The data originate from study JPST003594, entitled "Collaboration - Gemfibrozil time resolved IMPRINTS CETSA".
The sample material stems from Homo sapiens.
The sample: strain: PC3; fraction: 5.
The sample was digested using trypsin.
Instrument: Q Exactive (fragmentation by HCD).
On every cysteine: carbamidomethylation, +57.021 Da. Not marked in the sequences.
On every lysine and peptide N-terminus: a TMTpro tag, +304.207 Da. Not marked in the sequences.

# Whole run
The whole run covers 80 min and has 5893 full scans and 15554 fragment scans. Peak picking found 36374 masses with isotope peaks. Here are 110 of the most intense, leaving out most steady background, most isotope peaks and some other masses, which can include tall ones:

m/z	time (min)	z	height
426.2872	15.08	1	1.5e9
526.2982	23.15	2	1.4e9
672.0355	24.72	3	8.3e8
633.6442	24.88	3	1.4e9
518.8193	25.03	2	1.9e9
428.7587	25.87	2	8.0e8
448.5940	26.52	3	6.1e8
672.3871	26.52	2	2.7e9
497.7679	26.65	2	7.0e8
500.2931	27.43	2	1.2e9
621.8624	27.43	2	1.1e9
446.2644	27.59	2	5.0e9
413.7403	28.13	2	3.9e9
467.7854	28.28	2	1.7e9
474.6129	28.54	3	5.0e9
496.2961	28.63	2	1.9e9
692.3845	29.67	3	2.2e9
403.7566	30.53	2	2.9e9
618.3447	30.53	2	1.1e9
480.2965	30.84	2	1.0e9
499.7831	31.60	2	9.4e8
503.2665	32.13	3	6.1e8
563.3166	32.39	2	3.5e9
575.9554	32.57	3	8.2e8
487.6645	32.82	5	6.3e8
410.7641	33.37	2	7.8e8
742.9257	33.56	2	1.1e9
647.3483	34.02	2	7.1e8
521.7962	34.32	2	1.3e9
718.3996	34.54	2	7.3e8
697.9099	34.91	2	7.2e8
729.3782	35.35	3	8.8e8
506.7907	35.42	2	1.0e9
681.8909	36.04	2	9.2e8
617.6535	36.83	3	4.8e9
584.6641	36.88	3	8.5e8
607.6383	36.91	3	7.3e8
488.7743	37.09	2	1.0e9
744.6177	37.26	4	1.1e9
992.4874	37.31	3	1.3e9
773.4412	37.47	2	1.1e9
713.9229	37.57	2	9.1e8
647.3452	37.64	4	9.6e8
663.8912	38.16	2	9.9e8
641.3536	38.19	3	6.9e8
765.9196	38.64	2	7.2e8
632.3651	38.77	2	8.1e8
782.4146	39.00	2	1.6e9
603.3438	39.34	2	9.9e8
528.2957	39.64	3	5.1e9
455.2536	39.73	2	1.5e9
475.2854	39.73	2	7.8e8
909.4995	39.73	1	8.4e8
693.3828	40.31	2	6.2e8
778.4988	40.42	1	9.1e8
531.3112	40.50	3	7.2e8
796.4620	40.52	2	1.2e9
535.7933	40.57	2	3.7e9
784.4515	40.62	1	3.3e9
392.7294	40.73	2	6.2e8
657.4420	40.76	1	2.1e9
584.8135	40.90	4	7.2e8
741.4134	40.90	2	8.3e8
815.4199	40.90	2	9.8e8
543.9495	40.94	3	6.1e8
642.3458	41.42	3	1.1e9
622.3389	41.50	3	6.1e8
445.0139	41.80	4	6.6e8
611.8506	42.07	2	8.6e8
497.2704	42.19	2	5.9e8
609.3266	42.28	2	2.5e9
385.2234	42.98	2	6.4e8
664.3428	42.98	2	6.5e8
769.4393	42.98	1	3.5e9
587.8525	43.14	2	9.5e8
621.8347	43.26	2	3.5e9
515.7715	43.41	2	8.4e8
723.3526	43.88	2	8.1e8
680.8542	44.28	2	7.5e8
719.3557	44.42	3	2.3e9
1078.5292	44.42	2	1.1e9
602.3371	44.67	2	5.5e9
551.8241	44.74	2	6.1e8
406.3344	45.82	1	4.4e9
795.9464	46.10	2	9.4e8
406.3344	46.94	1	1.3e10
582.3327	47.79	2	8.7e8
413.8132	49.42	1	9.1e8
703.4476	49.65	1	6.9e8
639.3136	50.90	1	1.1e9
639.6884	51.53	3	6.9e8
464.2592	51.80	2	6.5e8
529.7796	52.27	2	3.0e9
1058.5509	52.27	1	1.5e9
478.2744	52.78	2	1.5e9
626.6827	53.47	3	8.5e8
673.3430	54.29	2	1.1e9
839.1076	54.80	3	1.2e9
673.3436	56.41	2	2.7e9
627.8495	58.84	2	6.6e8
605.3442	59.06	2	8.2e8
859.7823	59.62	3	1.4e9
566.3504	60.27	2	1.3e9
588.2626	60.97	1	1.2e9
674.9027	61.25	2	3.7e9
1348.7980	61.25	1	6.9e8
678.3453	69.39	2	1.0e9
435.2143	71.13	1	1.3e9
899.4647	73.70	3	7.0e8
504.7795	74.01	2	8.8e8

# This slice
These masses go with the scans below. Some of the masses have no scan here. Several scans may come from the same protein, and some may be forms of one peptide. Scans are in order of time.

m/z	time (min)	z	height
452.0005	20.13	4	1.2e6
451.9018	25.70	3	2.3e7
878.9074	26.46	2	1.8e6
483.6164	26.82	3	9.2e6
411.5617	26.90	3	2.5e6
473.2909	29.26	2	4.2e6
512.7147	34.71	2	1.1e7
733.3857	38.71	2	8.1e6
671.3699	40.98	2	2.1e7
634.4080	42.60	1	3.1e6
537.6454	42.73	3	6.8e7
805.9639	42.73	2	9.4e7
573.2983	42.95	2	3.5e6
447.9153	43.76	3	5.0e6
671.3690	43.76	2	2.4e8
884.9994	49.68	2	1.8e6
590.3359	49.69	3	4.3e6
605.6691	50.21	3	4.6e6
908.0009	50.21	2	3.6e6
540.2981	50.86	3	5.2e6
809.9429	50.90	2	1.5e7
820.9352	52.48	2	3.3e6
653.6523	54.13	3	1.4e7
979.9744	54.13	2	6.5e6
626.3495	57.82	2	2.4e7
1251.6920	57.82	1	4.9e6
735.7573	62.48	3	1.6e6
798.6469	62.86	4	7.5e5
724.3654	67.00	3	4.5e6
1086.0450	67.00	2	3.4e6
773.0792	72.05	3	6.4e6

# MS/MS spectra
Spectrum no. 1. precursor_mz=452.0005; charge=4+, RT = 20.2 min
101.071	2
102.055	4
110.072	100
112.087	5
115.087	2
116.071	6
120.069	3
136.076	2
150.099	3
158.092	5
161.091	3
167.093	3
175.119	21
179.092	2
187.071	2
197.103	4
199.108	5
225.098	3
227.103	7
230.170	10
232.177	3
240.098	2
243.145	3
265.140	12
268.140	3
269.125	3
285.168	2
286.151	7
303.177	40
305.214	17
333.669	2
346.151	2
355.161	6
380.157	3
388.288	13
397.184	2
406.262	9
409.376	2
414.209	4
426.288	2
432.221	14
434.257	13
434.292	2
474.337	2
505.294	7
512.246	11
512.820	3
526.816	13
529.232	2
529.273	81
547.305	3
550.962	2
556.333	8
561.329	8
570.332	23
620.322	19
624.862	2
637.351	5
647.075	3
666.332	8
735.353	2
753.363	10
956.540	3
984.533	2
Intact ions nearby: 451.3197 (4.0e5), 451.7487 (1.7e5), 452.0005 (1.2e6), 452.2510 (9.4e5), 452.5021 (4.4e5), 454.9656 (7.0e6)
What it could be:
1. EADKSHPEQR 0.99
From: Na(+)/H(+) exchange regulatory cofactor NHE-RF1 (NHERF1, O14745)
Fragment matches: 110.07 -> H immonium, 529.27 -> y4, 303.18 -> y2, 570.33 -> b5^2, 175.12 -> y1, 620.32 -> b3, 305.21 -> cleaved tag, 432.22 -> y3, 434.26 -> b1, 526.82 -> b4^2, 265.14 -> y4^2, 512.25 -> y4-17, 753.36 -> y6, 406.26 -> a1, 666.33 -> y5, 561.33 -> b5-18^2, 505.29 -> b2, 227.10 -> internal PE, 286.15 -> y2-17, 355.16 -> internal PEQ, 199.11 -> internal PE-28, 112.09 -> R-17 immonium, 158.09 -> y1-17, 197.10 -> internal SH-28, 102.06 -> E immonium, 414.21 -> y3-18, 225.10 -> internal SH, 101.07 -> Q immonium, 285.17 -> y2-18, 187.07 -> internal AD, 735.35 -> y6-18, 333.67 -> y5^2

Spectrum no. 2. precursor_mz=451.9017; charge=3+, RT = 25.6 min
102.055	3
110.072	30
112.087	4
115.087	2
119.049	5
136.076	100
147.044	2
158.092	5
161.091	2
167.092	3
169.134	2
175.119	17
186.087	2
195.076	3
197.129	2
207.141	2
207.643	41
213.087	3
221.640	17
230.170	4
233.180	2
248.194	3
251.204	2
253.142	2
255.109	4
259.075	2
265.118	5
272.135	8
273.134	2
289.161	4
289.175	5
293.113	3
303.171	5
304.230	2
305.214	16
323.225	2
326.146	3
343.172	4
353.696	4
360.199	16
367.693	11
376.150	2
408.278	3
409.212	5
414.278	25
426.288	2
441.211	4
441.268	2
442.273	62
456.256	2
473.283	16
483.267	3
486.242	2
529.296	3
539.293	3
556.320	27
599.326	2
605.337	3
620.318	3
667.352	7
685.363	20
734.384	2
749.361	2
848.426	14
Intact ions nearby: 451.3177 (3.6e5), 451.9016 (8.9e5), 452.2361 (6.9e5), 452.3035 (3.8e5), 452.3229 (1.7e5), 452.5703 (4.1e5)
What it could be:
1. HYEM[Oxidation]LANR 0.99
From: Protein transport protein Sec23B (SEC23B, Q15437)
Fragment matches: 136.08 -> Y immonium, 442.27 -> b1, 110.07 -> H immonium, 556.32 -> y5-64, 414.28 -> a1, 685.36 -> y6-64, 221.64 -> b1^2, 175.12 -> y1, 473.28 -> y4, 305.21 -> cleaved tag, 360.20 -> y3, 848.43 -> y7-64, 367.69 -> b3^2, 272.14 -> y2-17, 265.12 -> internal YE-28, 303.17 -> b2^2, 158.09 -> y1-17, 441.21 -> b4^2, 112.09 -> R-17 immonium, 289.16 -> y2, 343.17 -> y3-17, 102.06 -> E immonium, 293.11 -> internal YE, 605.34 -> b2, 620.32 -> y5, 734.38 -> b3, 186.09 -> internal AN, 456.26 -> y4-17, 749.36 -> y6

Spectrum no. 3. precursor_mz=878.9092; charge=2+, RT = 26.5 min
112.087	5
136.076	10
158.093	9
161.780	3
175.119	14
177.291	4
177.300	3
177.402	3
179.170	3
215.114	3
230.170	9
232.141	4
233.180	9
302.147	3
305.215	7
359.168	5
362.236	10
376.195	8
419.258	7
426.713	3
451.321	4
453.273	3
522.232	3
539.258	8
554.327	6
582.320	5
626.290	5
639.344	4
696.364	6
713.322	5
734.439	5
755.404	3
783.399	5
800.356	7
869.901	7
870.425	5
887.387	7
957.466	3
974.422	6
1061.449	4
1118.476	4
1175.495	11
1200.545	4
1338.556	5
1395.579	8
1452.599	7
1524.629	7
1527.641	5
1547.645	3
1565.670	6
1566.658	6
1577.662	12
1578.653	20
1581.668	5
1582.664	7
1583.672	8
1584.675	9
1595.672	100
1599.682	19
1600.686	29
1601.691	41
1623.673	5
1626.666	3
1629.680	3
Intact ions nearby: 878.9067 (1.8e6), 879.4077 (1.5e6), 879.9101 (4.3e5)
What it could be:
1. GGYGGSSSSSSYGSGR 0.99
From: Heterogeneous nuclear ribonucleoprotein A1 (HNRNPA1, P09651) (or a close relative)
Fragment matches: 175.12 -> y1, 1175.50 -> y13, 362.24 -> b1, 136.08 -> Y immonium, 158.09 -> y1-17, 376.20 -> y4, 1395.58 -> y15, 539.26 -> y5, 419.26 -> b2, 305.22 -> cleaved tag, 869.90 -> p-18^2, 887.39 -> y9, 800.36 -> y8, 554.33 -> a3, 696.36 -> b5, 974.42 -> y10, 359.17 -> y4-17, 112.09 -> R-17 immonium, 713.32 -> y7, 783.40 -> b6, 870.43 -> b7, 1338.56 -> y14, 582.32 -> b3, 626.29 -> y6, 1118.48 -> y12, 639.34 -> b4, 232.14 -> y2, 1200.55 -> b11-18, 1061.45 -> y11, 215.11 -> y2-17, 957.47 -> b8, 522.23 -> y5-17, 302.15 -> y3-17, 755.40 -> a6

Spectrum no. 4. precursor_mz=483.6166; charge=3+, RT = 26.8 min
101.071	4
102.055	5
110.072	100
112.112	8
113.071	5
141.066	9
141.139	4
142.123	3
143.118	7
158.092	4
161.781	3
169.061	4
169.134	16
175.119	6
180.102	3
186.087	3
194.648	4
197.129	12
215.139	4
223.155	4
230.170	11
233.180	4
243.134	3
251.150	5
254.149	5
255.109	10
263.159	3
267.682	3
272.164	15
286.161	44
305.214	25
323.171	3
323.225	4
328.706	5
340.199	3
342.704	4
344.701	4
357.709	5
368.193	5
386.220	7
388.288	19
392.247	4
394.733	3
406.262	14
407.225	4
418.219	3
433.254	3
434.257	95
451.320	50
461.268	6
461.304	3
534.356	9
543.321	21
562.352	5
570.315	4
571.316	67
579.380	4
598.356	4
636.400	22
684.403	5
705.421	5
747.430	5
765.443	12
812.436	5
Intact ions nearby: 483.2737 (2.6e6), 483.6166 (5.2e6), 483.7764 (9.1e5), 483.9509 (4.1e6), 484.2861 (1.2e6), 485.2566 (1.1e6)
What it could be:
1. EHLEGQK 0.99
From: Zinc finger RNA-binding protein (ZFR, Q96KR1)
Fragment matches: 110.07 -> H immonium, 434.26 -> b1, 571.32 -> b2, 451.32 -> y1, 286.16 -> b2^2, 305.21 -> cleaved tag, 636.40 -> y3, 543.32 -> a2, 406.26 -> a1, 765.44 -> y4, 251.15 -> internal HL, 747.43 -> y4-18, 562.35 -> y2-17, 684.40 -> b3, 102.06 -> E immonium, 223.16 -> internal HL-28, 215.14 -> internal LE-28, 407.23 -> b4^2, 342.70 -> b3^2, 101.07 -> Q immonium, 579.38 -> y2, 158.09 -> internal GQ-28, 186.09 -> internal GQ, 243.13 -> internal LE

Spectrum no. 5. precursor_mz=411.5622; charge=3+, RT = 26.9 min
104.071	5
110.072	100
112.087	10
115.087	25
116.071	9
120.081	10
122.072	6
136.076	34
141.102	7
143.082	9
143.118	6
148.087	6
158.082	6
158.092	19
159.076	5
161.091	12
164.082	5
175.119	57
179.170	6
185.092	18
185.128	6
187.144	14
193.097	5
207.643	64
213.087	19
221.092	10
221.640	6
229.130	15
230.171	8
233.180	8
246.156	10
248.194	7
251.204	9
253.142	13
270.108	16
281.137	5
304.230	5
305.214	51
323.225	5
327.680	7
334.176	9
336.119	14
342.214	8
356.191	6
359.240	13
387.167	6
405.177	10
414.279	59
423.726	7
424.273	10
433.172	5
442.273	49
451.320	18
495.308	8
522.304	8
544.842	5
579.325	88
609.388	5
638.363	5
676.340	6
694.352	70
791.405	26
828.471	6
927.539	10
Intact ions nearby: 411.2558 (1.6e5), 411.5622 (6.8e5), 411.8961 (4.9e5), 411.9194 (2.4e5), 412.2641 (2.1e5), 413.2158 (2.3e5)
What it could be:
1. HPDGYLAR 0.99
From: SLIT-ROBO Rho GTPase-activating protein 1 (SRGAP1, Q7Z6B7)
Fragment matches: 110.07 -> H immonium, 579.33 -> y5, 694.35 -> y6, 414.28 -> a1, 175.12 -> y1, 305.21 -> cleaved tag, 442.27 -> b1, 136.08 -> Y immonium, 791.41 -> y7, 213.09 -> internal PD, 158.09 -> y1-17, 185.09 -> internal PD-28, 270.11 -> internal PDG, 229.13 -> y2-17, 336.12 -> internal DGY, 253.14 -> y4-17^2, 359.24 -> y3, 221.09 -> internal GY, 112.09 -> R-17 immonium, 246.16 -> y2, 334.18 -> internal GYL, 342.21 -> y3-17, 522.30 -> y4, 327.68 -> b3^2, 356.19 -> b4^2, 221.64 -> b1^2, 185.13 -> internal LA, 676.34 -> y6-18, 433.17 -> internal PDGY, 193.10 -> internal GY-28

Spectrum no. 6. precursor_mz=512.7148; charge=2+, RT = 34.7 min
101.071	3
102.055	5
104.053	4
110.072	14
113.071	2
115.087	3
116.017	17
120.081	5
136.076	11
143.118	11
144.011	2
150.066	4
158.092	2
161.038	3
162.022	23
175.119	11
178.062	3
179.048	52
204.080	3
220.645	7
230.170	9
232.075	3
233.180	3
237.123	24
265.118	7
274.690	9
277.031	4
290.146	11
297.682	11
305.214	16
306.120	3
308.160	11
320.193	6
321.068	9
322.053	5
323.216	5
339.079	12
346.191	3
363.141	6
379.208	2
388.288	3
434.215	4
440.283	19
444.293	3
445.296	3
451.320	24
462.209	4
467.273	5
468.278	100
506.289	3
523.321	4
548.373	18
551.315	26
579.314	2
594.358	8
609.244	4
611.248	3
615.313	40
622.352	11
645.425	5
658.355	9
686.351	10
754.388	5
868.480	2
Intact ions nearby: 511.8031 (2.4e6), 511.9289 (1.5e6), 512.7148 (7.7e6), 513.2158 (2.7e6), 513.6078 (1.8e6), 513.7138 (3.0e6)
What it could be: unidentified

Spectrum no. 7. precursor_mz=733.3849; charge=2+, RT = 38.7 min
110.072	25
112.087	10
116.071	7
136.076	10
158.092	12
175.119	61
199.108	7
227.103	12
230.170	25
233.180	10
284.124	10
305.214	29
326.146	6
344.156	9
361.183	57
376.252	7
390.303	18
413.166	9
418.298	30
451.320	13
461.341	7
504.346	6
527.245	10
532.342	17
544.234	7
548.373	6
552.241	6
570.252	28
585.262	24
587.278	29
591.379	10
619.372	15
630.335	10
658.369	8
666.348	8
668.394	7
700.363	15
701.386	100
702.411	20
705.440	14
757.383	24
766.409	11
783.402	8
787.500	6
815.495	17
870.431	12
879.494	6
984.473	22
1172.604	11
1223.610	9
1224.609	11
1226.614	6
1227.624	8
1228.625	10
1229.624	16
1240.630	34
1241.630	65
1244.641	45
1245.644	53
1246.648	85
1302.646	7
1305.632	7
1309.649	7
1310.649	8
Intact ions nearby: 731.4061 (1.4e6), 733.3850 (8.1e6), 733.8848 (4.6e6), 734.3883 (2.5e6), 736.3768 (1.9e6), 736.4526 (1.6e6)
What it could be:
1. LNSM[Oxidation]LPEGER 0.99
From: BLOC-1-related complex subunit 5 (BORCS5, Q969J3)
Fragment matches: 701.39 -> p-64^2, 175.12 -> y1, 361.18 -> y3, 418.30 -> b1, 587.28 -> y5, 305.21 -> cleaved tag, 570.25 -> y5-17, 984.47 -> y9-64, 702.41 -> b4-64, 390.30 -> a1, 815.50 -> b5-64, 532.34 -> b2, 619.37 -> b3, 700.36 -> y6, 870.43 -> y8-64, 158.09 -> y1-17, 766.41 -> b4, 591.38 -> a3, 284.12 -> internal PEG, 112.09 -> R-17 immonium, 413.17 -> internal PEGE, 344.16 -> y3-17, 783.40 -> y7-64, 879.49 -> b5, 504.35 -> a2

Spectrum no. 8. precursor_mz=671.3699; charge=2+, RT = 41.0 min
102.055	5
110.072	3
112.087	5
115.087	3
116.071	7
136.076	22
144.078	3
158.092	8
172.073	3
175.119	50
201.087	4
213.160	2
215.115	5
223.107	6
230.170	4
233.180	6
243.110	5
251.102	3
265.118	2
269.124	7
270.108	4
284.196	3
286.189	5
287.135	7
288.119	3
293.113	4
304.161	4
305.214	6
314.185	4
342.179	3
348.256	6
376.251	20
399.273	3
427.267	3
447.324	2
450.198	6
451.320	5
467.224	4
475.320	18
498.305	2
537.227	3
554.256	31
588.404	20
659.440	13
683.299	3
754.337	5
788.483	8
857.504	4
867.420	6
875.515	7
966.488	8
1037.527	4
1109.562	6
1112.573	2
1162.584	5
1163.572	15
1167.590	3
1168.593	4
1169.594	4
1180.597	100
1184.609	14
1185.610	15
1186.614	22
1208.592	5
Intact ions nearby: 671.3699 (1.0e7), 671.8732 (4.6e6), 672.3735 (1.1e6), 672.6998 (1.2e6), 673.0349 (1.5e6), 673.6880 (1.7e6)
What it could be:
1. AVLAESYER 0.99
From: Cytoplasmic aconitate hydratase (ACO1, P21399)
Fragment matches: 175.12 -> y1, 554.26 -> y4, 136.08 -> Y immonium, 376.25 -> b1, 588.40 -> b3, 475.32 -> b2, 659.44 -> b4, 158.09 -> y1-17, 966.49 -> y8, 788.48 -> b5, 287.14 -> y2-17, 875.52 -> b6, 867.42 -> y7, 223.11 -> internal SY-28, 348.26 -> a1, 450.20 -> y3-17, 305.21 -> cleaved tag, 112.09 -> R-17 immonium, 102.06 -> E immonium, 754.34 -> y6, 467.22 -> y3, 304.16 -> y2, 293.11 -> internal YE, 857.50 -> b6-18, 270.11 -> internal AES-18, 201.09 -> internal AE, 284.20 -> internal VLA, 251.10 -> internal SY, 288.12 -> internal AES, 683.30 -> y5, 537.23 -> y4-17, 265.12 -> internal YE-28, 447.32 -> a2, 213.16 -> internal VL

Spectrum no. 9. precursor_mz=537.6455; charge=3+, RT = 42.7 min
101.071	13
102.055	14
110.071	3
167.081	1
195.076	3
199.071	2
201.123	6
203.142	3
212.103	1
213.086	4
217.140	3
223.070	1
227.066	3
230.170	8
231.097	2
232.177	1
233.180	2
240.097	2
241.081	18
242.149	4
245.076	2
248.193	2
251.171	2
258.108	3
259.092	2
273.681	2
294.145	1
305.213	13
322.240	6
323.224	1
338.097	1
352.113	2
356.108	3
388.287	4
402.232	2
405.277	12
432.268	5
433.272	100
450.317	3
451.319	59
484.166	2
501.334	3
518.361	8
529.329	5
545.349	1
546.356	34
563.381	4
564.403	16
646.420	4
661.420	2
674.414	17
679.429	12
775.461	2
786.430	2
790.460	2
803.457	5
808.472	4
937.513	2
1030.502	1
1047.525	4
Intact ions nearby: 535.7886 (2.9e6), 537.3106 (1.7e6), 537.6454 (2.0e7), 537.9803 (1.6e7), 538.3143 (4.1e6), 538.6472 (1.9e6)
What it could be:
1. QLQEEDLK 0.99
From: Coiled-coil domain-containing protein 50 (CCDC50, Q8IVM0) (or a close relative)
Fragment matches: 433.27 -> b1, 451.32 -> y1, 546.36 -> b2, 241.08 -> internal EE-18, 674.41 -> b3, 564.40 -> y2, 102.06 -> E immonium, 305.21 -> cleaved tag, 101.07 -> Q immonium, 679.43 -> y3, 405.28 -> a1, 518.36 -> a2, 803.46 -> b4, 529.33 -> b2-17, 1047.53 -> b6, 242.15 -> internal LQ, 646.42 -> a3, 808.47 -> y4, 227.07 -> internal ED-18, 258.11 -> internal QE, 245.08 -> internal ED, 259.09 -> internal EE, 240.10 -> internal QE-18, 937.51 -> y5, 775.46 -> a4, 790.46 -> y4-18, 231.10 -> internal EE-28, 661.42 -> y3-18, 786.43 -> b4-17, 1030.50 -> b6-17

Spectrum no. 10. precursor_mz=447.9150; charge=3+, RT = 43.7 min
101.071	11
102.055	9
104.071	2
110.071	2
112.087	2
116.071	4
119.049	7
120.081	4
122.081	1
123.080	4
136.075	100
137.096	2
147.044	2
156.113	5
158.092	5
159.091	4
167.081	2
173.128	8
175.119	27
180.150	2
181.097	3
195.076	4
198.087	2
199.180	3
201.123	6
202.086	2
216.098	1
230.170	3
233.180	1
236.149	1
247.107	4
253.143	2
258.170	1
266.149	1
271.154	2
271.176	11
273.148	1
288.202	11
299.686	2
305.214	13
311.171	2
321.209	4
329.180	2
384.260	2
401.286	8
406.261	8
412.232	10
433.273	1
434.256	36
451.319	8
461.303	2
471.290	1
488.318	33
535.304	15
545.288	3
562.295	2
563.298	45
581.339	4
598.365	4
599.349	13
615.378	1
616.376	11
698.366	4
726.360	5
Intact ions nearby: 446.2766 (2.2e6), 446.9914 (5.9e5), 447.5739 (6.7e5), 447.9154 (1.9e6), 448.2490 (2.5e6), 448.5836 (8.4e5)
What it could be:
1. EEYQSLIR 0.99
From: Ubiquitin-fold modifier-conjugating enzyme 1 (UFC1, Q9Y3C8)
Fragment matches: 136.08 -> Y immonium, 563.30 -> b2, 434.26 -> b1, 488.32 -> y4, 175.12 -> y1, 535.30 -> a2, 305.21 -> cleaved tag, 599.35 -> y5-17, 616.38 -> y5, 288.20 -> y2, 271.18 -> y2-17, 101.07 -> Q immonium, 102.06 -> E immonium, 406.26 -> a1, 401.29 -> y3, 173.13 -> internal SL-28, 201.12 -> internal SL, 158.09 -> y1-17, 726.36 -> b3, 598.37 -> y5-18, 698.37 -> a3, 545.29 -> b2-18, 299.69 -> y5-18^2, 311.17 -> internal QSL-18, 384.26 -> y3-17, 112.09 -> R-17 immonium, 198.09 -> internal QS-18, 329.18 -> internal QSL, 236.15 -> y4-17^2, 216.10 -> internal QS, 471.29 -> y4-17

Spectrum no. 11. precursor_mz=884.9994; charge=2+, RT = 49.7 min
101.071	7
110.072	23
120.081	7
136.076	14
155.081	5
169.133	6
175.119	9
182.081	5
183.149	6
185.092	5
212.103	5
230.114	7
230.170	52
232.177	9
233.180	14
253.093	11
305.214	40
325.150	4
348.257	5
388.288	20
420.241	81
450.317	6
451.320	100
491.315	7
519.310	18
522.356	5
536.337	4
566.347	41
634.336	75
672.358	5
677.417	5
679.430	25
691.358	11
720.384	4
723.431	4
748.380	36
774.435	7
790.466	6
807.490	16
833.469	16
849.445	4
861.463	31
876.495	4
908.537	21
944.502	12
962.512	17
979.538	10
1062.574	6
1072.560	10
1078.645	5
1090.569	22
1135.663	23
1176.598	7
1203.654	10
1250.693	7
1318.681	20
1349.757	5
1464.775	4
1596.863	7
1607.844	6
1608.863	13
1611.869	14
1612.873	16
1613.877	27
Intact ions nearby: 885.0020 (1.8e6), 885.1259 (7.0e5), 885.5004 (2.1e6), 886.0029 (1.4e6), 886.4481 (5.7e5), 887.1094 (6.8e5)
What it could be:
1. DVDGGLTQIDK 0.99
From: 26S proteasome non-ATPase regulatory subunit 2 (PSMD2, Q13200)
Fragment matches: 451.32 -> y1, 420.24 -> b1, 634.34 -> b3, 566.35 -> y2, 305.21 -> cleaved tag, 748.38 -> b5, 861.46 -> b6, 679.43 -> y3, 1135.66 -> y8, 1090.57 -> b8, 908.54 -> y5, 1318.68 -> b10, 519.31 -> b2, 962.51 -> b7, 807.49 -> y4, 833.47 -> a6, 944.50 -> b7-18, 691.36 -> b4, 1203.65 -> b9, 1072.56 -> b8-18, 101.07 -> Q immonium, 491.32 -> a2, 230.11 -> internal TQ, 1250.69 -> y9, 790.47 -> y4-17, 1062.57 -> a8, 1349.76 -> y10, 1078.65 -> y7, 212.10 -> internal TQ-18, 720.38 -> a5, 876.50 -> p-17^2

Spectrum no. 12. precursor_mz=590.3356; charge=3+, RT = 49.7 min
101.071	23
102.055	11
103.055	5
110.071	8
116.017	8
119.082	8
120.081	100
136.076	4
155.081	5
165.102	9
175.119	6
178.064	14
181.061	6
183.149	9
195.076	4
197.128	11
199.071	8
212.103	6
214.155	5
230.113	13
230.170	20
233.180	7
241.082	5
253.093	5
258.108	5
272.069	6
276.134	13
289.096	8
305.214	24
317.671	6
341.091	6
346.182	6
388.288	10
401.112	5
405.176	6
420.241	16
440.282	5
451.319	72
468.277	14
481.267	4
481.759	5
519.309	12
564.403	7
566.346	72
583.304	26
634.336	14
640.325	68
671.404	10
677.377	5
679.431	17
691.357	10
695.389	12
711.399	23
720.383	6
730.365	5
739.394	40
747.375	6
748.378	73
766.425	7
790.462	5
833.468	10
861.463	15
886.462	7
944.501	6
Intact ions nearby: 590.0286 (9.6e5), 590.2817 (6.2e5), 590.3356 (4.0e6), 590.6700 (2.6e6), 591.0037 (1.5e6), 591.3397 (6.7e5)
Same neutral mass as scan 11, at another charge and at about the same time. The peaks in common include scan 11's b2, b3, b4, b5, b6, y1, y2 and y3.
What it could be:
1. DVDGGLTQIDK 0.99
From: 26S proteasome non-ATPase regulatory subunit 2 (PSMD2, Q13200)
Fragment matches: 748.38 -> b5, 566.35 -> y2, 451.32 -> y1, 305.21 -> cleaved tag, 101.07 -> Q immonium, 679.43 -> y3, 420.24 -> b1, 861.46 -> b6, 634.34 -> b3, 519.31 -> b2, 691.36 -> b4, 833.47 -> a6, 720.38 -> a5, 944.50 -> b7-18, 730.37 -> b5-18, 790.46 -> y4-17

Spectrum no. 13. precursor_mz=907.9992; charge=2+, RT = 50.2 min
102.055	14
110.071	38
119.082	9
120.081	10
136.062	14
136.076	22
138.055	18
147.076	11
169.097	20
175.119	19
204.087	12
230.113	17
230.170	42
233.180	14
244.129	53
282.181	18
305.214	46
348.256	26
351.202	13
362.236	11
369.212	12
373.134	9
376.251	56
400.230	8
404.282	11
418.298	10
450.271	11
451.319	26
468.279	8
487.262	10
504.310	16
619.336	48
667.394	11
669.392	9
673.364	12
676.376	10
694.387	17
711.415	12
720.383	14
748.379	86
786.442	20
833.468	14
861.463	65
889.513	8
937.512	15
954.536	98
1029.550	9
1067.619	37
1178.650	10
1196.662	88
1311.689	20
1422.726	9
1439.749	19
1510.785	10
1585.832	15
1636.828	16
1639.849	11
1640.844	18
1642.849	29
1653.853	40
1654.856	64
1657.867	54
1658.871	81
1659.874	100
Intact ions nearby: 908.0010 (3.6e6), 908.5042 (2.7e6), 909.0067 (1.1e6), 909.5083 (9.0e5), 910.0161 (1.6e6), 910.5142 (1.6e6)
What it could be:
1. AQDEIPALSVSRPQ 0.99
From: 26S proteasome regulatory subunit 6B (PSMC4, P43686)
Fragment matches: 954.54 -> y9, 1196.66 -> y11, 748.38 -> b4, 861.46 -> b5, 376.25 -> b1, 244.13 -> y2, 619.34 -> b3, 305.21 -> cleaved tag, 1067.62 -> y10, 348.26 -> a1, 1311.69 -> y12, 786.44 -> y7, 169.10 -> internal PA, 1439.75 -> y13, 282.18 -> internal IPA, 504.31 -> b2, 937.51 -> y9-17, 833.47 -> a5, 102.06 -> E immonium, 720.38 -> y13^2, 673.36 -> y6, 369.21 -> internal PALS, 147.08 -> y1, 487.26 -> y4, 1178.65 -> y11-18, 1422.73 -> y13-17, 1029.55 -> b7, 373.13 -> internal QDE, 400.23 -> y3, 468.28 -> internal PALSV

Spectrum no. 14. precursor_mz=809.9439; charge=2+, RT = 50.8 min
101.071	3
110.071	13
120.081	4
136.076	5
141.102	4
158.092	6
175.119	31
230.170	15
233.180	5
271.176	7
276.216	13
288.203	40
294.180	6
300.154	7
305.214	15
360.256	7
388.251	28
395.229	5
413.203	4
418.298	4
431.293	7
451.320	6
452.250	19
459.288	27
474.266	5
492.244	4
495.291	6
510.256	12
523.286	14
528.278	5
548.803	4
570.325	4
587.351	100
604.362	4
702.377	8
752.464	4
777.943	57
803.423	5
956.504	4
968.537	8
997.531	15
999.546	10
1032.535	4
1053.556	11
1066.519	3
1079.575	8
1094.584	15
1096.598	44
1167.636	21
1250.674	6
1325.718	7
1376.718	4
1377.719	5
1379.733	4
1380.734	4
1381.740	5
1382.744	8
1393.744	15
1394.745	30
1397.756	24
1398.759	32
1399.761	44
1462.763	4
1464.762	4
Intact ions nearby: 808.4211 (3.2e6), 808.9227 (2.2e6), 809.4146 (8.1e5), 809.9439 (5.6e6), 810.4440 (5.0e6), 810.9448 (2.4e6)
What it could be:
1. M[Oxidation]APPVTDLGELR 0.99
From: Oxygen-dependent coproporphyrinogen-III oxidase, mitochondrial (CPOX, P36551)
Fragment matches: 587.35 -> y5, 777.94 -> p-64^2, 1096.60 -> y10, 288.20 -> y2, 175.12 -> y1, 459.29 -> b2-64, 1167.64 -> y11, 452.25 -> b1, 305.21 -> cleaved tag, 523.29 -> b2, 510.26 -> internal PPVTD, 999.55 -> y9, 1079.58 -> y10-17, 702.38 -> y6, 968.54 -> b7-64, 271.18 -> y2-17, 300.15 -> internal LGE, 495.29 -> a2, 158.09 -> y1-17, 294.18 -> internal PPV, 474.27 -> y4, 395.23 -> internal PPVT, 803.42 -> y7, 570.33 -> y5-17, 752.46 -> b5-64, 413.20 -> internal PVTD, 1032.54 -> b7, 548.80 -> y10^2

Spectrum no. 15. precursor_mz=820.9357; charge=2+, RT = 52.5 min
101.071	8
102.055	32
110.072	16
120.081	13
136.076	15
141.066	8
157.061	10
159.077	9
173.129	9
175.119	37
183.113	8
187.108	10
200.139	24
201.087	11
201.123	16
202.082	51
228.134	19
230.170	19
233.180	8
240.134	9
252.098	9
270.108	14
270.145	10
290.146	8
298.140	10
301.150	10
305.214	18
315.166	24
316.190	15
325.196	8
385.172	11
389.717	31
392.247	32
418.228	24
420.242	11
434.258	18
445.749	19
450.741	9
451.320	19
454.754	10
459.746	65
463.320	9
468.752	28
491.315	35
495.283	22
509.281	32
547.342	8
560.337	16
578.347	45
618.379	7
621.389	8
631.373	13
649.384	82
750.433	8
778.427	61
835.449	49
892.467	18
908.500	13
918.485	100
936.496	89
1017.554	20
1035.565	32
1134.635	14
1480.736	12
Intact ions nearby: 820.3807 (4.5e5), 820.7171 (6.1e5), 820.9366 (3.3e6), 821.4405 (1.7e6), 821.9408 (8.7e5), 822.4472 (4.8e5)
What it could be:
1. SVSAEGTVVSNLSS 0.98
From: Intraflagellar transport protein 25 homolog (IFT25, Q9Y547)
Fragment matches: 918.49 -> b7-18, 936.50 -> b7, 649.38 -> b4, 778.43 -> b5, 202.08 -> internal SN, 835.45 -> b6, 578.35 -> b3, 491.32 -> b2, 1035.57 -> b8, 392.25 -> b1, 102.06 -> E immonium, 315.17 -> internal SNL, 200.14 -> internal NL-28, 1017.55 -> b8-18, 228.13 -> internal NL, 305.21 -> cleaved tag, 201.12 -> internal TV, 560.34 -> b3-18, 1134.64 -> b9, 631.37 -> b4-18, 908.50 -> a7, 201.09 -> internal AE, 187.11 -> internal VS, 301.15 -> internal VSN, 173.13 -> internal TV-28, 159.08 -> internal SA, 463.32 -> a2, 621.39 -> a4, 141.07 -> internal SA-18, 750.43 -> a5, 183.11 -> internal TV-18

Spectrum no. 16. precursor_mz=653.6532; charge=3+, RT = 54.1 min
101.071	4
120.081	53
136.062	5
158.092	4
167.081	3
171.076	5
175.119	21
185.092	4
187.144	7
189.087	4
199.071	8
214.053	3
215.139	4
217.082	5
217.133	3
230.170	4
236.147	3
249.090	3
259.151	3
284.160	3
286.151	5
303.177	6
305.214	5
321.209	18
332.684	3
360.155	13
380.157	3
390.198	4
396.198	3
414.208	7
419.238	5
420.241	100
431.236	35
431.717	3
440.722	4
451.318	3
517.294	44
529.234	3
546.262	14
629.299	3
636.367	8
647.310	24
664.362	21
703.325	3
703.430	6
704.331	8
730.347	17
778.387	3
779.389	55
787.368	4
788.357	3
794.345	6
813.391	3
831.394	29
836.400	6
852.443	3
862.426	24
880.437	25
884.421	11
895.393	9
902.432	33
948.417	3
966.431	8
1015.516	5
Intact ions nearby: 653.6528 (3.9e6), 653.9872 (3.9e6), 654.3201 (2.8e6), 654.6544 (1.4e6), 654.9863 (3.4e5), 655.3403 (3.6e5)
What it could be:
1. DPFDTLATM[Oxidation]TDQQR 0.99
From: Zinc finger RNA-binding protein (ZFR, Q96KR1)
Fragment matches: 420.24 -> b1, 779.39 -> b4, 120.08 -> F immonium, 517.29 -> b2, 431.24 -> y3, 902.43 -> y8-64, 831.39 -> y7-64, 880.44 -> b5, 647.31 -> y5, 862.43 -> b5-18, 664.36 -> b3, 175.12 -> y1, 730.35 -> y6-64, 546.26 -> y4, 360.16 -> internal PFD, 895.39 -> y7, 199.07 -> internal DT-18, 966.43 -> y8, 636.37 -> a3, 187.14 -> internal TL-28, 414.21 -> y3-17, 794.35 -> y6, 303.18 -> y2, 217.08 -> internal DT, 286.15 -> y2-17, 305.21 -> cleaved tag, 1015.52 -> y9-64, 189.09 -> internal DT-28, 101.07 -> Q immonium, 158.09 -> y1-17, 215.14 -> internal TL, 629.30 -> y5-18, 249.09 -> internal TM[Oxidation], 529.23 -> y4-17, 948.42 -> y8-18, 852.44 -> a5

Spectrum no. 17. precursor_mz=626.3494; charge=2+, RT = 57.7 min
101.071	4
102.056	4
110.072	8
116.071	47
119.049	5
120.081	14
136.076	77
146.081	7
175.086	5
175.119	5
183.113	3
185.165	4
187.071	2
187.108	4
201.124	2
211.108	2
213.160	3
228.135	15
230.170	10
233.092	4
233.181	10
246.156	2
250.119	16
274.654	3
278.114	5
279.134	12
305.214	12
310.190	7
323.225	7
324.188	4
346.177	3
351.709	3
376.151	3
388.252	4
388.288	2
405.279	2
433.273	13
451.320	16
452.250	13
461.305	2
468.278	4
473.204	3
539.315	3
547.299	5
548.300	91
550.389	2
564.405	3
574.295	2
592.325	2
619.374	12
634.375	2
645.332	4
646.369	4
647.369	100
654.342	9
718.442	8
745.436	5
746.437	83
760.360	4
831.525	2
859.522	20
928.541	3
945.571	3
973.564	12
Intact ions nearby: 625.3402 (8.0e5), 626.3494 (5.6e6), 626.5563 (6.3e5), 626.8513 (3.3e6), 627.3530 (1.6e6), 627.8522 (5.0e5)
What it could be:
1. QDVVLNYP 0.99
From: 116 kDa U5 small nuclear ribonucleoprotein component (EFTUD2, Q15029)
Fragment matches: 647.37 -> b3, 548.30 -> b2, 746.44 -> b4, 136.08 -> Y immonium, 116.07 -> y1, 859.52 -> b5, 250.12 -> internal NY-28, 228.14 -> internal LN, 433.27 -> b1, 279.13 -> y2, 305.21 -> cleaved tag, 619.37 -> a3, 973.56 -> b6, 718.44 -> a4, 278.11 -> internal NY, 101.07 -> Q immonium, 185.17 -> internal VL-28, 213.16 -> internal VL, 945.57 -> a6, 376.15 -> y3-17, 831.53 -> a5, 405.28 -> a1

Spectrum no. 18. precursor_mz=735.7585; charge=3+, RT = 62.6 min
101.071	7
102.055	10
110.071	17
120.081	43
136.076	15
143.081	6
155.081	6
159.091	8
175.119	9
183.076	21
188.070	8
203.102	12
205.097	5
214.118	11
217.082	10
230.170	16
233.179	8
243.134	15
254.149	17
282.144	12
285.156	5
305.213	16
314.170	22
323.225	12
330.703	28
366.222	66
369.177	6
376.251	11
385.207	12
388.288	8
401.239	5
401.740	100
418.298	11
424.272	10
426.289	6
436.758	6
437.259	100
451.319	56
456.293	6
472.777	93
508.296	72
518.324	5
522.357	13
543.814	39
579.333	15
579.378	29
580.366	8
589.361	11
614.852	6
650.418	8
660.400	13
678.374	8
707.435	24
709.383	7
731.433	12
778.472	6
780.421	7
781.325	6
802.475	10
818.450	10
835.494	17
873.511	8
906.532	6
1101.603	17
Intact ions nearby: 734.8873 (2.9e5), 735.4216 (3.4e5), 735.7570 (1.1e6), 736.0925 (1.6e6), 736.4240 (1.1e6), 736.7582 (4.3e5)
What it could be:
1. AAAAAAAAAAAAAAAGAGAGAK 0.99
From: Solute carrier family 12 member 2 (SLC12A2, P55011)
Fragment matches: 451.32 -> y1, 579.38 -> y3, 707.44 -> y5, 835.49 -> y7, 305.21 -> cleaved tag, 522.36 -> y2, 660.40 -> b5, 731.43 -> b6, 376.25 -> b1, 589.36 -> b4, 802.48 -> b7, 873.51 -> b8, 650.42 -> y4, 906.53 -> y8, 778.47 -> y6, 518.32 -> b3

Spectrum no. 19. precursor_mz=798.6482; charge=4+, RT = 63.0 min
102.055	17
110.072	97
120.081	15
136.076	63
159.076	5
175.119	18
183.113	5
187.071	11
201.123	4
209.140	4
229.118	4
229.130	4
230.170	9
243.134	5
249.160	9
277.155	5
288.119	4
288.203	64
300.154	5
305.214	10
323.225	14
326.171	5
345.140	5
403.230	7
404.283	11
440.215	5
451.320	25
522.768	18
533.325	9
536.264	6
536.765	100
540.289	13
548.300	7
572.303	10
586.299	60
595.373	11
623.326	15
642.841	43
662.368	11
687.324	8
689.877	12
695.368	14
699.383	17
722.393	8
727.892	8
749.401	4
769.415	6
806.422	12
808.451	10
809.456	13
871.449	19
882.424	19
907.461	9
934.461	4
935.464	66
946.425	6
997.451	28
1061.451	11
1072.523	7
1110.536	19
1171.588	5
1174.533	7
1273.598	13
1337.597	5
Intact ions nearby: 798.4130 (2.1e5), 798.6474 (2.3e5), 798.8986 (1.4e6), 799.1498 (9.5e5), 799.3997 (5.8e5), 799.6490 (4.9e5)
What it could be:
1. VEESGEHVILGTGELYLDCVM[Oxidation]HDLR 0.99
From: 116 kDa U5 small nuclear ribonucleoprotein component (EFTUD2, Q15029)
Fragment matches: 536.77 -> b7^2, 110.07 -> H immonium, 935.46 -> b6, 288.20 -> y2, 136.08 -> Y immonium, 586.30 -> b8^2, 642.84 -> b9^2, 997.45 -> y8-64, 1110.54 -> y9-64, 882.42 -> y7-64, 871.45 -> b14^2, 175.12 -> y1, 102.06 -> E immonium, 699.38 -> b10^2, 623.33 -> y5-64, 1273.60 -> y10-64, 540.29 -> y4, 806.42 -> b5, 662.37 -> b3, 404.28 -> b1, 187.07 -> internal GE, 1061.45 -> y8, 305.21 -> cleaved tag, 249.16 -> internal LY-28, 533.33 -> b2, 722.39 -> y6-64, 687.32 -> y5, 727.89 -> b11^2, 1072.52 -> b7, 403.23 -> y3, 1174.53 -> y9, 946.43 -> y7, 769.42 -> b12-18^2, 159.08 -> internal GT, 277.16 -> internal LY, 1171.59 -> b8, 1337.60 -> y10, 300.15 -> internal GEL, 345.14 -> internal GTGE, 243.13 -> internal EL, 288.12 -> internal TGE, 749.40 -> b4, 229.12 -> internal LD, 201.12 -> internal LD-28

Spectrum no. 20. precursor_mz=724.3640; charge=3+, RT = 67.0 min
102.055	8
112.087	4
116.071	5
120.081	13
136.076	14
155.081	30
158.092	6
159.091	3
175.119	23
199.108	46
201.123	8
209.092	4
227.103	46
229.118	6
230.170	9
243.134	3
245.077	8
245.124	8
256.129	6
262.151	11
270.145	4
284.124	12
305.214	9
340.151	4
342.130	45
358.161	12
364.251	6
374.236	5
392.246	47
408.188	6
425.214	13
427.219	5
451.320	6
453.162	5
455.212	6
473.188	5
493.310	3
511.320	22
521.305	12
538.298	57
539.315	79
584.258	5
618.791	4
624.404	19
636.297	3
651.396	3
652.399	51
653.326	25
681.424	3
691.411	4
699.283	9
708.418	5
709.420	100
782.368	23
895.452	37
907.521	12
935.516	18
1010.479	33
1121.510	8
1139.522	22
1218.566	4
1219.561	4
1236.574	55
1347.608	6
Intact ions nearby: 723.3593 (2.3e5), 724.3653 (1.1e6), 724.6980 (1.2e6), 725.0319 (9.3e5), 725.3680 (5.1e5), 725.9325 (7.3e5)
What it could be:
1. SFLGPEPEDLEDLYSR 0.99
From: 26S proteasome regulatory subunit 6B (PSMC4, P43686)
Fragment matches: 709.42 -> b4, 539.32 -> b2, 538.30 -> y4, 1236.57 -> y10, 652.40 -> b3, 392.25 -> b1, 227.10 -> internal PE, 199.11 -> internal PE-28, 342.13 -> internal PED, 895.45 -> y7, 1010.48 -> y8, 155.08 -> internal GP, 653.33 -> y5, 175.12 -> y1, 782.37 -> y6, 511.32 -> a2, 1139.52 -> y9, 624.40 -> a3, 935.52 -> b6, 136.08 -> Y immonium, 425.21 -> y3, 120.08 -> F immonium, 907.52 -> a6, 284.12 -> internal GPE, 358.16 -> internal EDL, 521.31 -> b2-18, 262.15 -> y2, 305.21 -> cleaved tag, 699.28 -> internal PEDLED, 245.08 -> internal ED, 201.12 -> internal DL-28, 102.06 -> E immonium, 245.12 -> y2-17, 1121.51 -> y9-18, 408.19 -> y3-17, 229.12 -> internal DL, 1347.61 -> y11-18, 158.09 -> y1-17, 455.21 -> internal PEDL, 364.25 -> a1, 584.26 -> internal PEDLE, 473.19 -> internal DLED, 618.79 -> y10^2, 112.09 -> R-17 immonium, 1219.56 -> y10-18 isotope, 340.15 -> internal EDL-18, 1218.57 -> y10-18, 209.09 -> internal PE-18, 691.41 -> b4-18, 243.13 -> internal LE, 681.42 -> a4, 636.30 -> y5-17

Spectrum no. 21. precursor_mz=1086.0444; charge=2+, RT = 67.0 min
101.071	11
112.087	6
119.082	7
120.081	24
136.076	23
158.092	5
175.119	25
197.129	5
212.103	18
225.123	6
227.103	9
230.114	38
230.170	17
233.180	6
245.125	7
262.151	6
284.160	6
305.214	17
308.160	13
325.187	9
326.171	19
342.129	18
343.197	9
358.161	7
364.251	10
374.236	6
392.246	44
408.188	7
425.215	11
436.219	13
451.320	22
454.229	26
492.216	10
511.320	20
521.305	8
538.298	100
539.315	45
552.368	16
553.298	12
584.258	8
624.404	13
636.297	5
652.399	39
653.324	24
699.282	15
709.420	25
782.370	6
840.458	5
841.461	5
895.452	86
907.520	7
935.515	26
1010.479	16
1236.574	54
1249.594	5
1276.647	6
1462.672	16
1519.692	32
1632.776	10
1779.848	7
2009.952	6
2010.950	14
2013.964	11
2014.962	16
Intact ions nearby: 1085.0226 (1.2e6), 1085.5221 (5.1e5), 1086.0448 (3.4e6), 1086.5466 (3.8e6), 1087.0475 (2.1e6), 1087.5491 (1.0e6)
The same neutral mass as scan 20, at another charge and at about the same time. The peaks in common include scan 20's y2, y3, y4, y5, y6, y7, y8 and y10.
What it could be:
1. SFLGPEPEDLEDLYSR 0.99
From: 26S proteasome regulatory subunit 6B (PSMC4, P43686)
Fragment matches: 538.30 -> y4, 895.45 -> y7, 1236.57 -> y10, 539.32 -> b2, 392.25 -> b1, 652.40 -> b3, 1519.69 -> y13, 935.52 -> b6, 175.12 -> y1, 709.42 -> b4, 653.32 -> y5, 120.08 -> F immonium, 136.08 -> Y immonium, 511.32 -> a2, 342.13 -> internal PED, 305.21 -> cleaved tag, 1010.48 -> y8, 1462.67 -> y12, 699.28 -> internal PEDLED, 624.40 -> a3, 425.22 -> y3, 1632.78 -> y14, 364.25 -> a1, 227.10 -> internal PE, 584.26 -> internal PEDLE, 521.31 -> b2-18, 245.13 -> y2-17, 358.16 -> internal EDL, 907.52 -> a6, 1779.85 -> y15, 408.19 -> y3-17, 112.09 -> R-17 immonium, 262.15 -> y2, 782.37 -> y6, 1276.65 -> b9, 636.30 -> y5-17, 158.09 -> y1-17

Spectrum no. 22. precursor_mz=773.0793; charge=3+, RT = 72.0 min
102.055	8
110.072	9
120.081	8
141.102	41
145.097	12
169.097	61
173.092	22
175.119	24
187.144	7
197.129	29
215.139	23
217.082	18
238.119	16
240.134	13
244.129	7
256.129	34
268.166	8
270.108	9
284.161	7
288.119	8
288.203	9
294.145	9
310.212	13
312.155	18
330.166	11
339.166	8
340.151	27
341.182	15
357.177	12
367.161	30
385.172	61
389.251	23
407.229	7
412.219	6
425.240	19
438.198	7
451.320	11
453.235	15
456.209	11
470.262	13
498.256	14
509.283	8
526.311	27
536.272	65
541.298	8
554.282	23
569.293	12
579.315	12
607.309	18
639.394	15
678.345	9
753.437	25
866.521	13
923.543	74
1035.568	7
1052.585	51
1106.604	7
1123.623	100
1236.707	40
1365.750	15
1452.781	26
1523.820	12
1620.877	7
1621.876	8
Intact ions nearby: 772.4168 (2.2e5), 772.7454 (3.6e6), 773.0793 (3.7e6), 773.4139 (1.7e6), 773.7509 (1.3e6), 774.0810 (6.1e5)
What it could be: no confident match

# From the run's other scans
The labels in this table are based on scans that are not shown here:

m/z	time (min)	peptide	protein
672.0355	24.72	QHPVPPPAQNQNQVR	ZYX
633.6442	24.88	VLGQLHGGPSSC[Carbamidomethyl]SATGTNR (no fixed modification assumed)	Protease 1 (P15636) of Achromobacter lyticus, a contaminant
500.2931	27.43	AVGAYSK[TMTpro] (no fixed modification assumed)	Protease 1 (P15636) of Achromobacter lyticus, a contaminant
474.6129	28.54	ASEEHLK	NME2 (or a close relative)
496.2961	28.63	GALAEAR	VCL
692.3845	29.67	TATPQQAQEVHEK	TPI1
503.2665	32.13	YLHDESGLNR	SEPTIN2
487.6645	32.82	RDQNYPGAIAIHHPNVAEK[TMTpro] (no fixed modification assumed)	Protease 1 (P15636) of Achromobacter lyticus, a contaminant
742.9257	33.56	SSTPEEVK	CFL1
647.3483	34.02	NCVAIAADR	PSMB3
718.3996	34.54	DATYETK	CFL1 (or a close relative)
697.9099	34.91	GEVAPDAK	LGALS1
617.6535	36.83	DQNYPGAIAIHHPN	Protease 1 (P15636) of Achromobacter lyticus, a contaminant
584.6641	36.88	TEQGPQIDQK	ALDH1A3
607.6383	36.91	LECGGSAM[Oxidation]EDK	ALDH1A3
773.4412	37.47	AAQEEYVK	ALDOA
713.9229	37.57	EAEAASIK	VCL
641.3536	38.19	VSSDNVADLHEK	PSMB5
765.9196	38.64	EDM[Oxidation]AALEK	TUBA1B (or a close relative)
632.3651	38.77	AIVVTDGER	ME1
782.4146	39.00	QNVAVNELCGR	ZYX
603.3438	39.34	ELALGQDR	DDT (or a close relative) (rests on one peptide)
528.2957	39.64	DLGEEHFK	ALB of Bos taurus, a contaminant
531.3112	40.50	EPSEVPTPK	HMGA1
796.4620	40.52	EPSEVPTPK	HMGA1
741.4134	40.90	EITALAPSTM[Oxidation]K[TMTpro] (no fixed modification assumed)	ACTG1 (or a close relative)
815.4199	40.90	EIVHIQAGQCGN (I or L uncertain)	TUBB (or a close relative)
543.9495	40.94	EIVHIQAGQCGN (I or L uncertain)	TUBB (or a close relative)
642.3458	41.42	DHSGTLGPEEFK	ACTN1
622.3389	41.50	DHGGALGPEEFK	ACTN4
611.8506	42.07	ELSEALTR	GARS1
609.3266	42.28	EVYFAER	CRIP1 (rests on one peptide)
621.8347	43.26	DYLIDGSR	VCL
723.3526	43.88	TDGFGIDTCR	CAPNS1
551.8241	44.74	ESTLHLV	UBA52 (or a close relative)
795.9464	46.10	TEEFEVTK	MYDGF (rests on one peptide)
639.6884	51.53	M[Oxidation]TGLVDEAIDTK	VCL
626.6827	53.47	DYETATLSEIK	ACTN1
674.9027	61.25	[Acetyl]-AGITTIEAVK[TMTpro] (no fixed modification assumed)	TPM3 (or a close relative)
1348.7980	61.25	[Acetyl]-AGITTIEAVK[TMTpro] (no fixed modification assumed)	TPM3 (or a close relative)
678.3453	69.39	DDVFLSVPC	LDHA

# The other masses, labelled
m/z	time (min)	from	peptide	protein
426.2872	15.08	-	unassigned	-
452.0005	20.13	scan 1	EADKSHPEQR	NHERF1
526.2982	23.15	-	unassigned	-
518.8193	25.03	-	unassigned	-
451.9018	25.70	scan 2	HYEM[Oxidation]LANR	SEC23B
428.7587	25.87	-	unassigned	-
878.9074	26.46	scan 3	GGYGGSSSSSSYGSGR	HNRNPA1 (or a close relative)
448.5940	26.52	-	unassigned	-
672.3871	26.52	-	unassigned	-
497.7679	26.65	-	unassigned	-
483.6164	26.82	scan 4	EHLEGQK	ZFR
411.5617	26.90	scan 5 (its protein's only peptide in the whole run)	HPDGYLAR	SRGAP1 (rests on one peptide)
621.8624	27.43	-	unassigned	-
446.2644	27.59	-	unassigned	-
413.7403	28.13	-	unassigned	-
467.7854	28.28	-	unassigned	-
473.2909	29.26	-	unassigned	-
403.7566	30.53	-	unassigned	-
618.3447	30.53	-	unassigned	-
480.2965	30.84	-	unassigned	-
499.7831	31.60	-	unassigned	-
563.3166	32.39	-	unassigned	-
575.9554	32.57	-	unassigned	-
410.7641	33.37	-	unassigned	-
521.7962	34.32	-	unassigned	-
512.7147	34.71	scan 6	unassigned	-
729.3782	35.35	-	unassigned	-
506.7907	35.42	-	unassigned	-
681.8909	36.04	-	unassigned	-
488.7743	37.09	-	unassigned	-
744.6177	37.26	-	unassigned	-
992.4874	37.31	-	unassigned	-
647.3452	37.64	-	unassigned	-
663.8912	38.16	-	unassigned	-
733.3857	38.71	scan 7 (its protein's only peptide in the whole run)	LNSM[Oxidation]LPEGER	BORCS5 (rests on one peptide)
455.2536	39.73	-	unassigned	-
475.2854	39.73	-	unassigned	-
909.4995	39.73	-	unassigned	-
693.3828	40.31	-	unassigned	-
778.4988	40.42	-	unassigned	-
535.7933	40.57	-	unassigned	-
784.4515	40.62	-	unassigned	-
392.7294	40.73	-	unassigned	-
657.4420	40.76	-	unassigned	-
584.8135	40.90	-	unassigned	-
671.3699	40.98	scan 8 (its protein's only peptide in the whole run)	AVLAESYER	ACO1 (rests on one peptide)
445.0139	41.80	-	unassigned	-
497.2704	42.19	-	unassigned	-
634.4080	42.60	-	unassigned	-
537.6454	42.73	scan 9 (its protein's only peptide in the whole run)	QLQEEDLK	CCDC50 (or a close relative) (rests on one peptide)
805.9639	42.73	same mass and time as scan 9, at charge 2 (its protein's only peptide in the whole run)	QLQEEDLK	CCDC50 (or a close relative) (rests on one peptide)
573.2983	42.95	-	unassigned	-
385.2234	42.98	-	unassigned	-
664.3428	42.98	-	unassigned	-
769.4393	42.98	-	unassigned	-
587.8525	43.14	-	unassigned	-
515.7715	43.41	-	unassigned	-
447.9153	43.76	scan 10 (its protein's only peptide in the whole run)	EEYQSLIR	UFC1 (rests on one peptide)
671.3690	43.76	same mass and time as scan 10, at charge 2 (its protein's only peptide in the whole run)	EEYQSLIR	UFC1 (rests on one peptide)
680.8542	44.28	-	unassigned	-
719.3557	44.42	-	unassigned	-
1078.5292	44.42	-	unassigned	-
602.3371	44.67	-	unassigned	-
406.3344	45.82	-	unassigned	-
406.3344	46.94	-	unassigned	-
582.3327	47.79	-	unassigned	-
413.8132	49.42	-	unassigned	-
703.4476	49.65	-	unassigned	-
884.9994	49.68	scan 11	DVDGGLTQIDK	PSMD2
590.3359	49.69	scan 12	DVDGGLTQIDK	PSMD2
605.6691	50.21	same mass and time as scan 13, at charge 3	AQDEIPALSVSRPQ	PSMC4
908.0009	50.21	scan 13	AQDEIPALSVSRPQ	PSMC4
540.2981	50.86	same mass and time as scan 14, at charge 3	M[Oxidation]APPVTDLGELR	CPOX
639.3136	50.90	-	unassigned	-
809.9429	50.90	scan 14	M[Oxidation]APPVTDLGELR	CPOX
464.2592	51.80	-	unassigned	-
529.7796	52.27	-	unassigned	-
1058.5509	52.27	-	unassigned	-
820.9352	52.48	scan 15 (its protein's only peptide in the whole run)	SVSAEGTVVSNLSS	IFT25 (rests on one peptide)
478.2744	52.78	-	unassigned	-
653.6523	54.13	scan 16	DPFDTLATM[Oxidation]TDQQR	ZFR
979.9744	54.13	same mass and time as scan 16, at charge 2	DPFDTLATM[Oxidation]TDQQR	ZFR
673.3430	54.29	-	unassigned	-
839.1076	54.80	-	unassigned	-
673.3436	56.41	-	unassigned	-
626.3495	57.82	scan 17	QDVVLNYP	EFTUD2
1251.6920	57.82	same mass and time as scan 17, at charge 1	QDVVLNYP	EFTUD2
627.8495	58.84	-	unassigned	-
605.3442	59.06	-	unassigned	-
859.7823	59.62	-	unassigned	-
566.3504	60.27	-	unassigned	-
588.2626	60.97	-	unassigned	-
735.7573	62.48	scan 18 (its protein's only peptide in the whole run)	AAAAAAAAAAAAAAAGAGAGAK	SLC12A2 (rests on one peptide)
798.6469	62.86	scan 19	VEESGEHVILGTGELYLDCVM[Oxidation]HDLR	EFTUD2
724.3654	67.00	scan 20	SFLGPEPEDLEDLYSR	PSMC4
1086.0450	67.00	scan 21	SFLGPEPEDLEDLYSR	PSMC4
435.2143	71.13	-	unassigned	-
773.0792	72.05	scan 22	unassigned	-
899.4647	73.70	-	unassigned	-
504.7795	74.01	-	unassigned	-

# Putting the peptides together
- Scans 4 and 16: 2 peptides of Zinc finger RNA-binding protein (ZFR, Q96KR1). These scans cover residues 348-354 and 994-1007 of its 1074 residues.
- Scans 13, 20 and 21: 2 peptides of 26S proteasome regulatory subunit 6B (PSMC4, P43686). These scans cover residues 11-24 and 28-43 of its 418 residues.
- Scans 17 and 19: 2 peptides of 116 kDa U5 small nuclear ribonucleoprotein component (EFTUD2, Q15029). These scans cover residues 621-645 and 964-971 of its 972 residues.